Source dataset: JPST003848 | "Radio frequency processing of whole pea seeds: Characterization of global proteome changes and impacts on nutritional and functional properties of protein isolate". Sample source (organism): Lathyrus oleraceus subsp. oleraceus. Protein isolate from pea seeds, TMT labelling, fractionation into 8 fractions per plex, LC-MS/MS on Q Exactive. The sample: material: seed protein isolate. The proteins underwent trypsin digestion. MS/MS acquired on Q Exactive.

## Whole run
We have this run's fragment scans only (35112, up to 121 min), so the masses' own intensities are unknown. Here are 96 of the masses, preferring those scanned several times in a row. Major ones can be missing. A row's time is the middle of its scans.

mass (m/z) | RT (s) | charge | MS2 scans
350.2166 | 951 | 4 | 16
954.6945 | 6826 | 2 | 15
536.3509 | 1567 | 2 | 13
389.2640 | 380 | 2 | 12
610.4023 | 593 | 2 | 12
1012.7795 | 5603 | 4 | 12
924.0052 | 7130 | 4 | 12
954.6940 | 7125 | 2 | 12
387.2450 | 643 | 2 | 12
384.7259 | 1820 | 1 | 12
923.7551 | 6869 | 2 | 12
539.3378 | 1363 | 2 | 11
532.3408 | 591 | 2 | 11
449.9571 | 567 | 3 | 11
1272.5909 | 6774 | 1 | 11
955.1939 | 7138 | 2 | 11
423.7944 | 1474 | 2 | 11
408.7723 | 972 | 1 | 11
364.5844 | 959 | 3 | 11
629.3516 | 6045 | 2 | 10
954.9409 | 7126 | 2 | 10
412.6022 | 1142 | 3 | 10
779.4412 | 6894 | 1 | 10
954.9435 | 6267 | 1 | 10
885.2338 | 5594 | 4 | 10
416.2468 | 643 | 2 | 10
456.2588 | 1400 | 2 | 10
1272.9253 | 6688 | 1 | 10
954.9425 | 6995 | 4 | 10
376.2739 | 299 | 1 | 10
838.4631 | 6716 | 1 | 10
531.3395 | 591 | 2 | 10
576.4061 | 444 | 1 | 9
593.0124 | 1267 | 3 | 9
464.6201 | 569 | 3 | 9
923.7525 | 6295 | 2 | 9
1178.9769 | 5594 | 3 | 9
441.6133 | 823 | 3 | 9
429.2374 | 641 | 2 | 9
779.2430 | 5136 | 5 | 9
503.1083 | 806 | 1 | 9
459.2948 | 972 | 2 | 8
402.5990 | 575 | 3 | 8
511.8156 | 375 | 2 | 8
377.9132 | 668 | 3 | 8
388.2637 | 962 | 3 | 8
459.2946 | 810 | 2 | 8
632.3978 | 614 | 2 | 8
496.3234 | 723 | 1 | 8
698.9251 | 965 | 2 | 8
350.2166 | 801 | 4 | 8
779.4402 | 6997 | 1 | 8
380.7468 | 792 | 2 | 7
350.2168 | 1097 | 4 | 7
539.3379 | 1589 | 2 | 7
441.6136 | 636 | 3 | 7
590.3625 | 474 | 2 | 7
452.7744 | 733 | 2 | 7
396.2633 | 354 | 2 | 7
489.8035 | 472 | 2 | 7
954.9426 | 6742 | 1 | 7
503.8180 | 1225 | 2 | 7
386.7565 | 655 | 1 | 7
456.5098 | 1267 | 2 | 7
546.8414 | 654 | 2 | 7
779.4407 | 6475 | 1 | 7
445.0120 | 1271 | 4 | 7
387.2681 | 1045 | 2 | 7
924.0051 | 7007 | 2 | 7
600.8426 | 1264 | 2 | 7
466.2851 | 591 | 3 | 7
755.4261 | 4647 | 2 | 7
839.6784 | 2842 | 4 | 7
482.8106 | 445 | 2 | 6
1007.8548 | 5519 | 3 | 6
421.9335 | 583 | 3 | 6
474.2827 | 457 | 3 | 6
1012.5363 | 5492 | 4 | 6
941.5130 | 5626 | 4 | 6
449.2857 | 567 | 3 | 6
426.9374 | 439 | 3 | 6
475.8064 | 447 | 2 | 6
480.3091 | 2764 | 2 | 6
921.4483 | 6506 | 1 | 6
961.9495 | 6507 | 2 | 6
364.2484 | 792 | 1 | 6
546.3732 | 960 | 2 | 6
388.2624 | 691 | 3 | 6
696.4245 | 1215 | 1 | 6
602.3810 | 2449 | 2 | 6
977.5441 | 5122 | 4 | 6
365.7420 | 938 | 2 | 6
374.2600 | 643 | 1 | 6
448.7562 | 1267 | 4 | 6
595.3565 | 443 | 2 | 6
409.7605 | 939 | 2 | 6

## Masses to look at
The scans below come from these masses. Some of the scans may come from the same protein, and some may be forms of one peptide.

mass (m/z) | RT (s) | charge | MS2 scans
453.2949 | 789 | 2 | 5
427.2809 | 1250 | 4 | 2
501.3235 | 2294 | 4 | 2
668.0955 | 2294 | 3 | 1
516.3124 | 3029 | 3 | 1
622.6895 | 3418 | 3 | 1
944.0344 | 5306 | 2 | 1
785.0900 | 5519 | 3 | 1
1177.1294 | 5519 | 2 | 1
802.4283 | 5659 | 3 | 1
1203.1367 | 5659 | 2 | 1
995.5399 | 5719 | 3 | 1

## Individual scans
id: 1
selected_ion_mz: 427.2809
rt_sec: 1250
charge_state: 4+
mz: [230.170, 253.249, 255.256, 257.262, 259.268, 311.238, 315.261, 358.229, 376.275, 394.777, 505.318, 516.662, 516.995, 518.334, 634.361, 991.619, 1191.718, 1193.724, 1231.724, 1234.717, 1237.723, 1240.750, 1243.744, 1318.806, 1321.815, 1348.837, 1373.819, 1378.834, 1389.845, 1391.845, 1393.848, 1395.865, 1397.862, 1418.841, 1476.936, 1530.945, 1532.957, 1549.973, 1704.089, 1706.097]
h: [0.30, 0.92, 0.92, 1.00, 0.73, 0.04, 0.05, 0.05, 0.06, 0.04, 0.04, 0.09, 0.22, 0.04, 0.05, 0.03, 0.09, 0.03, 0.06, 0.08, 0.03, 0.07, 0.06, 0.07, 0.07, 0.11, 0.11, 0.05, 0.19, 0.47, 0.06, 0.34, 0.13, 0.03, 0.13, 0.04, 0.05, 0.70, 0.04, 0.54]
Annotated peaks: none made
Best hit: none found

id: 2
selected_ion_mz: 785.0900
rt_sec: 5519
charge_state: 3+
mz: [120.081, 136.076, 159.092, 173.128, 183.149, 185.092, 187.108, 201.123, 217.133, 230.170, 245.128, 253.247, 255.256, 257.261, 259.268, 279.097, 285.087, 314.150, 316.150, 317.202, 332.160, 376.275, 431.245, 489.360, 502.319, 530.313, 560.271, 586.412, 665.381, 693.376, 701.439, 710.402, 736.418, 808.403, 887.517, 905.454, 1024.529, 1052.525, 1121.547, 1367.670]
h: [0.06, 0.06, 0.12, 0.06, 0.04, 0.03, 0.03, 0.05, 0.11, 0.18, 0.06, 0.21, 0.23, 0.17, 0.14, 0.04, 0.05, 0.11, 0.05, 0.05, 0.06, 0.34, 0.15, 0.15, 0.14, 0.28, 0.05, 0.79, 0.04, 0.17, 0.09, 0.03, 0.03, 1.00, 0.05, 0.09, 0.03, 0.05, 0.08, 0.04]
Annotated peaks: F immonium at 120.081 | Y immonium at 136.076 | W immonium at 159.092 | internal SL-CO at 173.128 | internal SL at 201.123 | internal PF-CO at 217.133 | intact tag at 230.170 | internal PF at 245.128 | internal YD at 279.097 | internal PFS-H2O at 314.150 | internal SLD at 316.150 | b(1) at 317.202 | internal PFS at 332.160 | y(1) at 376.275 | b(2) at 431.245 | y(2) at 489.360 | a(3) at 502.319 | b(3) at 530.313 | internal PFSLD at 560.271 | y(3) at 586.412 | a(4) at 665.381 | b(4) at 693.376 | y(4) at 701.439 | b(5) at 808.403 | y(5) at 887.517 | b(6) at 905.454 | a(7) at 1024.529 | b(7) at 1052.525 | b(8)-H2O at 1121.547 | b(10) at 1367.670
Best hit: [TMT6plex]-SNVYDPFSLDVWDPLK[TMT6plex] - very strong, 99%
From: a variant or close relative of 18.1 kDa class I heat shock protein (HSP18.1, P19243)

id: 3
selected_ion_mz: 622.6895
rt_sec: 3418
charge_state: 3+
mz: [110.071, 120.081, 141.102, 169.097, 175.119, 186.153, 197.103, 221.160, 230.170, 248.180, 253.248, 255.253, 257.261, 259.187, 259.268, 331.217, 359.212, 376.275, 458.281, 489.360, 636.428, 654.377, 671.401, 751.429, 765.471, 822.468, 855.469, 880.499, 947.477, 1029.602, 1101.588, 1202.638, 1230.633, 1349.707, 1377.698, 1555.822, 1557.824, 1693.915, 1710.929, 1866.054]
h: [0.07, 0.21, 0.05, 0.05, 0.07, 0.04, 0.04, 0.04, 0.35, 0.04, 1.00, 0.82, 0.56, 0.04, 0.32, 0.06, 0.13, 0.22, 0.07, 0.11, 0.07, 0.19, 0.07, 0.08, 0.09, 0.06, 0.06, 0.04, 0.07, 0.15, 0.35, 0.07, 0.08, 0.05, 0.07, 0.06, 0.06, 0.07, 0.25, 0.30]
Annotated peaks: F immonium at 120.081 | intact tag at 230.170 | a(1) at 331.217 | b(1) at 359.212 | y(1) at 376.275 | b(2) at 458.281 | y(2) at 489.360 | y(3) at 636.428 | b(4)-NH3 at 654.377 | b(4) at 671.401 | b(5)-NH3 at 751.429 | y(4) at 765.471 | b(6)-NH3 at 822.468 | y(5) at 880.499 | b(8) at 1101.588 | a(9) at 1202.638 | b(9) at 1230.633 | a(10) at 1349.707 | b(10) at 1377.698 | precursor at 1866.054
Best hit: [TMT6plex]-EVGRPAFDEFLK[TMT6plex] - very strong, 99%
From: Leucine aminopeptidase (KIW84_066456, A0A9D4WFU1)

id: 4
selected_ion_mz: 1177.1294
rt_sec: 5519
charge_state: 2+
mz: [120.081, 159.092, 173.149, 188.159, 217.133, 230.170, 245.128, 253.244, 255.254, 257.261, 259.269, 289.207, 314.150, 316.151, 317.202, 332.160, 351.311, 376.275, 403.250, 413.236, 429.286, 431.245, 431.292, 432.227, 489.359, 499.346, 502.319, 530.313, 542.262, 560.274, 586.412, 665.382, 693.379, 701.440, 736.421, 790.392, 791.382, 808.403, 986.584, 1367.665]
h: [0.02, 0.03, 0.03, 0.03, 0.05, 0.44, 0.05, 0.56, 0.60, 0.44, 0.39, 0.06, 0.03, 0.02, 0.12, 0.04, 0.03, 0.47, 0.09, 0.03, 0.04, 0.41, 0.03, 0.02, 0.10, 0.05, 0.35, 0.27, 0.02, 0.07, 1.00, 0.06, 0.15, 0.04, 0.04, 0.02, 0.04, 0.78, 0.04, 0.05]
Same neutral mass as scan 2, at another charge and at about the same time. Shared peaks include that scan's b(3), b(4), b(5), b(10), y(1), y(2), y(3) and y(4).
Annotated peaks: F immonium at 120.081 | W immonium at 159.092 | internal PF-CO at 217.133 | intact tag at 230.170 | internal PF at 245.128 | a(1) at 289.207 | internal PFS-H2O at 314.150 | internal SLD at 316.151 | b(1) at 317.202 | internal PFS at 332.160 | y(1) at 376.275 | a(2) at 403.250 | b(2)-H2O at 413.236 | b(2) at 431.245 | y(2) at 489.359 | a(3) at 502.319 | b(3) at 530.313 | internal PFSLD at 560.274 | y(3) at 586.412 | a(4) at 665.382 | b(4) at 693.379 | y(4) at 701.440 | b(5)-H2O at 790.392 | b(5)-NH3 at 791.382 | b(5) at 808.403 | y(6) at 986.584 | b(10) at 1367.665
Best hit: [TMT6plex]-SNVYDPFSLDVWDPLK[TMT6plex] - very strong, 99%
From: a variant or close relative of 18.1 kDa class I heat shock protein (HSP18.1, P19243)

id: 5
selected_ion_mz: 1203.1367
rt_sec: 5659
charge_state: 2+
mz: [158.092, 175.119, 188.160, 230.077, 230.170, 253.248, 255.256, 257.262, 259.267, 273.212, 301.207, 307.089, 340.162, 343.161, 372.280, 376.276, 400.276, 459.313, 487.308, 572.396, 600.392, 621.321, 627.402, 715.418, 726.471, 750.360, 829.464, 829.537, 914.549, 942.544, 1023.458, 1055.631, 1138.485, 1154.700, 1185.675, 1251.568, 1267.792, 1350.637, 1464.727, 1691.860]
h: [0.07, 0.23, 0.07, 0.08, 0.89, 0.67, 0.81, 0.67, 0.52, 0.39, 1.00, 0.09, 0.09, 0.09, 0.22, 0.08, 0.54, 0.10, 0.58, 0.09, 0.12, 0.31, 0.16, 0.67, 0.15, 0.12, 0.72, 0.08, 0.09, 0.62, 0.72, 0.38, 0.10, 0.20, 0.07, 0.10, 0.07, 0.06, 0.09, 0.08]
Annotated peaks: y(1)-NH3 at 158.092 | y(1) at 175.119 | internal DN at 230.077 | intact tag at 230.170 | a(1) at 273.212 | b(1) at 301.207 | y(2)-NH3 at 307.089 | internal IDN at 343.161 | a(2) at 372.280 | b(2) at 400.276 | a(3) at 459.313 | b(3) at 487.308 | a(4) at 572.396 | b(4) at 600.392 | y(5) at 621.321 | b(5) at 715.418 | y(6) at 750.360 | b(6) at 829.464 | a(7) at 914.549 | b(7) at 942.544 | y(9) at 1023.458 | b(8) at 1055.631 | y(10) at 1138.485 | b(9) at 1154.700 | y(11) at 1251.568 | b(10) at 1267.792 | y(12) at 1350.637
Best hit: [+229.1629]-AVSIDNLLVLDGSEEALLC[+45.9877]R - strong, 90%
From: Uncharacterized protein (KIW84_071809, A0A9D4VK09)

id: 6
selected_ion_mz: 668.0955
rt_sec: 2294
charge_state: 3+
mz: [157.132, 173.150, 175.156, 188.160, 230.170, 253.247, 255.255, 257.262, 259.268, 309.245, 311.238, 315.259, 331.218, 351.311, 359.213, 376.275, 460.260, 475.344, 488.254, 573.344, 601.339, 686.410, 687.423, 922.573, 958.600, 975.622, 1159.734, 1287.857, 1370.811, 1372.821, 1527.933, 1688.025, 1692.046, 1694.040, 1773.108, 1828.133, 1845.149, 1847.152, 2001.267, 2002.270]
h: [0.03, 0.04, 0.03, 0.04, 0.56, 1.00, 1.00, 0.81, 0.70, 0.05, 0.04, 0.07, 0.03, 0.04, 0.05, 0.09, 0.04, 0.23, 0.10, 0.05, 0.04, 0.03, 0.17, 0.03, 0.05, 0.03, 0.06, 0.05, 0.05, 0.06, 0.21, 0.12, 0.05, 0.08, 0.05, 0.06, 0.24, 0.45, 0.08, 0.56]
Annotated peaks: intact tag at 230.170 | a(1) at 331.218 | b(1) at 359.213 | y(1) at 376.275 | a(2) at 460.260 | y(2) at 475.344 | b(2) at 488.254 | a(3) at 573.344 | b(3) at 601.339 | y(4) at 687.423 | b(4) at 958.600 | b(7) at 1527.933 | precursor at 2002.270
Best hit: [TMT6plex]-EEIK[TMT6plex]K[TMT6plex]PDVK[TMT6plex] - strong, 90%
From: a variant or close relative of 18.1 kDa class I heat shock protein (HSP18.1, P19243)

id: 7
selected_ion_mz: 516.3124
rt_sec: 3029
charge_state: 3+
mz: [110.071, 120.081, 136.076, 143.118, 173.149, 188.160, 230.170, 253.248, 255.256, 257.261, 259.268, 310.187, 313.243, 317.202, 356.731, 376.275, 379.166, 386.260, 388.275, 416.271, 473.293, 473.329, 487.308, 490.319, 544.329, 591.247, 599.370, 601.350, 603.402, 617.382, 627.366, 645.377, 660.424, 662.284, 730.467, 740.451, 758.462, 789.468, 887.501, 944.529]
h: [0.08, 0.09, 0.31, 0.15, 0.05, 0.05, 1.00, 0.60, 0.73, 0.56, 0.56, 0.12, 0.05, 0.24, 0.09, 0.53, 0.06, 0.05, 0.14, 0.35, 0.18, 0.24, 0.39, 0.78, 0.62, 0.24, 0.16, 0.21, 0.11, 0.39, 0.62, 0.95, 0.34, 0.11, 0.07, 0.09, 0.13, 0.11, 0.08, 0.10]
Annotated peaks: intact tag at 230.170 | b(1) at 317.202 | y(1) at 376.275 | a(2) at 388.275 | b(2) at 416.271 | y(2)-NH3 at 473.293 | b(3) at 487.308 | y(2) at 490.319 | b(4) at 544.329 | y(3) at 603.402 | a(5) at 617.382 | b(5)-H2O at 627.366 | b(5) at 645.377 | y(4) at 660.424 | a(6) at 730.467 | b(6)-H2O at 740.451 | b(6) at 758.462 | y(5) at 789.468 | b(7) at 887.501 | b(8) at 944.529
Best hit: [TMT6plex]-SVAGTIEGLNK[TMT6plex] - very strong, 99%
From: Uncharacterized protein (KIW84_071809, A0A9D4VK09)

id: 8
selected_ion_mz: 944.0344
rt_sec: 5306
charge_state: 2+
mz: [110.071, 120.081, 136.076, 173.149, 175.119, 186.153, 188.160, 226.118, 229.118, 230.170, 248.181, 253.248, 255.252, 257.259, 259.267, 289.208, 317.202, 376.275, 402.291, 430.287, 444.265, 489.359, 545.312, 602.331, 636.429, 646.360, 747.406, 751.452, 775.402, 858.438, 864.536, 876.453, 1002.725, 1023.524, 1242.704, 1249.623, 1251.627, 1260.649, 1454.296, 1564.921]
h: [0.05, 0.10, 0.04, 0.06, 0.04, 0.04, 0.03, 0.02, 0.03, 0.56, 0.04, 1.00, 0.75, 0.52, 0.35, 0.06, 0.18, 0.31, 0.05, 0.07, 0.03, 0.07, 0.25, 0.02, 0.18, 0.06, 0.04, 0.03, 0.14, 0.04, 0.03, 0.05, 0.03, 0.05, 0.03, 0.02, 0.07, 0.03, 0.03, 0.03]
Annotated peaks: F immonium at 120.081 | intact tag at 230.170 | a(1) at 289.208 | b(1) at 317.202 | y(1) at 376.275 | a(2) at 402.291 | b(2) at 430.287 | y(2) at 489.359 | b(3) at 545.312 | y(3) at 636.429 | b(4) at 646.360 | a(5) at 747.406 | y(4) at 751.452 | b(5) at 775.402 | b(6)-H2O at 858.438 | y(5) at 864.536 | b(6) at 876.453 | b(7) at 1023.524 | b(9) at 1251.627
Best hit: [TMT6plex]-SIDTETFLDFLK[TMT6plex] - very strong, 99%
From: Leucine aminopeptidase (KIW84_066456, A0A9D4WFU1)

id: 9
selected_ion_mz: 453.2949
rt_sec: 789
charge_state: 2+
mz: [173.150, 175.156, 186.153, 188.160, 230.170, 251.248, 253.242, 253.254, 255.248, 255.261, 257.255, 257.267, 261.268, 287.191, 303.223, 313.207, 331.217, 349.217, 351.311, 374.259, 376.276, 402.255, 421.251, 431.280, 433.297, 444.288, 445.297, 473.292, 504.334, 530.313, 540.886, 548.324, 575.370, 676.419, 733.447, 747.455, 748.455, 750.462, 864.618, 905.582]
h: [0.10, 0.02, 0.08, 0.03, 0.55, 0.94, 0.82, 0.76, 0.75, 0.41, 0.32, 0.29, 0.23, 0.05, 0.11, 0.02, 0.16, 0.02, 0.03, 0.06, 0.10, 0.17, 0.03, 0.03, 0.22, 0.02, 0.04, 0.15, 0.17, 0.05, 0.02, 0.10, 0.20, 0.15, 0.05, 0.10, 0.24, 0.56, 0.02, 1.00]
Annotated peaks: none made
Best hit: not identified

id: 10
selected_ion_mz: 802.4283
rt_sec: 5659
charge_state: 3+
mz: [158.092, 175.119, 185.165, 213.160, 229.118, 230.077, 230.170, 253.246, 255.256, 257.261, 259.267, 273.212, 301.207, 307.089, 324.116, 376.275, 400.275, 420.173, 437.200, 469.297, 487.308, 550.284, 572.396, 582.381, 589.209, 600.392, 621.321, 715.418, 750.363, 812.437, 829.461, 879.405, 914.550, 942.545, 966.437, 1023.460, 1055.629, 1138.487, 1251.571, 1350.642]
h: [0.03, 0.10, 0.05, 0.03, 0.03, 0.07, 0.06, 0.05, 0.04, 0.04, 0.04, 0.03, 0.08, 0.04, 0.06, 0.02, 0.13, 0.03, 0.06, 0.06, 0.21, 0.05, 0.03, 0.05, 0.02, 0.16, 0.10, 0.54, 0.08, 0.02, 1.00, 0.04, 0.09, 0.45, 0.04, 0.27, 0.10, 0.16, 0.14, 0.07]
The same neutral mass as scan 5, in a different charge state and at about the same time. The peaks in common include scan 5's b(8), y(1), y(5), y(6), y(9), y(10), y(11) and y(12).
Annotated peaks: y(1)-NH3 at 158.092 | y(1) at 175.119 | internal LV-CO at 185.165 | internal LV at 213.160 | internal ID at 229.118 | internal DN at 230.077 | intact tag at 230.170 | a(1) at 273.212 | b(1) at 301.207 | y(2)-NH3 at 307.089 | y(2) at 324.116 | b(2) at 400.275 | y(3)-NH3 at 420.173 | y(3) at 437.200 | b(3)-H2O at 469.297 | b(3) at 487.308 | y(4) at 550.284 | a(4) at 572.396 | b(4)-H2O at 582.381 | b(4) at 600.392 | y(5) at 621.321 | b(5) at 715.418 | y(6) at 750.363 | b(6)-NH3 at 812.437 | b(6) at 829.461 | y(7) at 879.405 | a(7) at 914.550 | b(7) at 942.545 | y(8) at 966.437 | y(9) at 1023.460 | b(8) at 1055.629 | y(10) at 1138.487 | y(11) at 1251.571 | y(12) at 1350.642
Best hit: [+229.1629]-AVSIDNLLVLDGSEEALLC[+45.9877]R - strong, 90%
From: Uncharacterized protein (KIW84_071809, A0A9D4VK09)

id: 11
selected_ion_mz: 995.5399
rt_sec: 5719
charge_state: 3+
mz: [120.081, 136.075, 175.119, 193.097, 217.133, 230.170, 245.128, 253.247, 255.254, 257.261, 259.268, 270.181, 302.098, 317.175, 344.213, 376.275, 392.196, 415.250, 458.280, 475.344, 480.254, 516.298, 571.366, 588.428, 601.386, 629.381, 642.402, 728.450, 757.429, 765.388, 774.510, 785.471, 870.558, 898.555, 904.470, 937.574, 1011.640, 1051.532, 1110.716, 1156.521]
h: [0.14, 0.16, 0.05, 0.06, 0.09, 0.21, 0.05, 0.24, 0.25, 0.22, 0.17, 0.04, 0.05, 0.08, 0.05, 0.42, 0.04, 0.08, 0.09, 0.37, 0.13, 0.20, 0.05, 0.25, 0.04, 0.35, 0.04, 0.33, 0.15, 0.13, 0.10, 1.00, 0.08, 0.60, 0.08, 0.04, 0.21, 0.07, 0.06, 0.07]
Annotated peaks: Y immonium at 136.075 | intact tag at 230.170 | internal LVG at 270.181 | internal DGE at 302.098 | b(1) at 344.213 | y(1) at 376.275 | b(2) at 415.250 | y(2) at 475.344 | b(3) at 516.298 | y(3) at 588.428 | a(4) at 601.386 | b(4) at 629.381 | b(5) at 728.450 | y(4) at 774.510 | b(6) at 785.471 | a(7) at 870.558 | b(7) at 898.555 | y(5) at 937.574 | b(8) at 1011.640 | b(9) at 1110.716
Best hit: [TMT6plex]-NATLVGIIVGYDSVDGEDYWIVK[TMT6plex] - very strong, 99%
From: Uncharacterized protein (KIW84_071809, A0A9D4VK09)

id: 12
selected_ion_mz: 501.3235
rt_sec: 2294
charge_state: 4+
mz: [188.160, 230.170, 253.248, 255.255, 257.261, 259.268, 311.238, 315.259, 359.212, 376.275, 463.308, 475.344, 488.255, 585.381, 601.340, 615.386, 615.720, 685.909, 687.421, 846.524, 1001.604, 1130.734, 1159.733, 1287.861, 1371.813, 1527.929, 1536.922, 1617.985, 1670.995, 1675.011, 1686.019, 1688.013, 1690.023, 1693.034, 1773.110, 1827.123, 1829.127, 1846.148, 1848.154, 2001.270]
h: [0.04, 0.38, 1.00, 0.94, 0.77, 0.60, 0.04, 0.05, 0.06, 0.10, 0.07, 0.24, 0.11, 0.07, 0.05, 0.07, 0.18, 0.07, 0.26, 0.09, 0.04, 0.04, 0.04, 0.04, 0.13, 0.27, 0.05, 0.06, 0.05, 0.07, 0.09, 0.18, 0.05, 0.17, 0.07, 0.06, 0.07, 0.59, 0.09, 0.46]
The same neutral mass as scan 6, at another charge and at about the same time. The peaks in common include that scan's b(1), b(2), b(3), b(7), y(1), y(2) and y(4).
Annotated peaks: intact tag at 230.170 | b(1) at 359.212 | y(1) at 376.275 | y(2) at 475.344 | b(2) at 488.255 | b(3) at 601.340 | y(4) at 687.421 | b(7) at 1527.929
Best hit: [TMT6plex]-EEIK[TMT6plex]K[TMT6plex]PDVK[TMT6plex] - strong, 90%
From: a variant or close relative of 18.1 kDa class I heat shock protein (HSP18.1, P19243)

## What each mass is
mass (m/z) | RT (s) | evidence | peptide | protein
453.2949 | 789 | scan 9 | no label | -
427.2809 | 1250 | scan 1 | no label | -
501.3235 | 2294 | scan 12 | [TMT6plex]-EEIK[TMT6plex]K[TMT6plex]PDVK[TMT6plex] | a variant or close relative of HSP18.1
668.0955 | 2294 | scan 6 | [TMT6plex]-EEIK[TMT6plex]K[TMT6plex]PDVK[TMT6plex] | a variant or close relative of HSP18.1
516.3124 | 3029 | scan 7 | [TMT6plex]-SVAGTIEGLNK[TMT6plex] | Uncharacterized protein (A0A9D4VK09)
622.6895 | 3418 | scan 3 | [TMT6plex]-EVGRPAFDEFLK[TMT6plex] | Leucine aminopeptidase (A0A9D4WFU1)
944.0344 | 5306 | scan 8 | [TMT6plex]-SIDTETFLDFLK[TMT6plex] | Leucine aminopeptidase (A0A9D4WFU1)
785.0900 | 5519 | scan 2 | [TMT6plex]-SNVYDPFSLDVWDPLK[TMT6plex] | a variant or close relative of HSP18.1
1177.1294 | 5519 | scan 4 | [TMT6plex]-SNVYDPFSLDVWDPLK[TMT6plex] | a variant or close relative of HSP18.1
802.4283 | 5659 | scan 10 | [+229.1629]-AVSIDNLLVLDGSEEALLC[+45.9877]R | Uncharacterized protein (A0A9D4VK09)
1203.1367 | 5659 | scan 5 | [+229.1629]-AVSIDNLLVLDGSEEALLC[+45.9877]R | Uncharacterized protein (A0A9D4VK09)
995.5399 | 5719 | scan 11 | [TMT6plex]-NATLVGIIVGYDSVDGEDYWIVK[TMT6plex] | Uncharacterized protein (A0A9D4VK09)

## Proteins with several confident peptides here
- Scans 2, 4, 6 and 12: 2 peptides of 18.1 kDa class I heat shock protein (HSP18.1, P19243) or of its close relatives.
- Scans 3 and 8: 2 peptides of Leucine aminopeptidase (KIW84_066456, A0A9D4WFU1). These scans cover residues 399-410 and 420-431 of its 606 residues.
- Scans 5, 7, 10 and 11: 3 peptides of Uncharacterized protein (KIW84_071809, A0A9D4VK09). These scans cover residues 166-176, 240-259 and 293-315 of its 361 residues.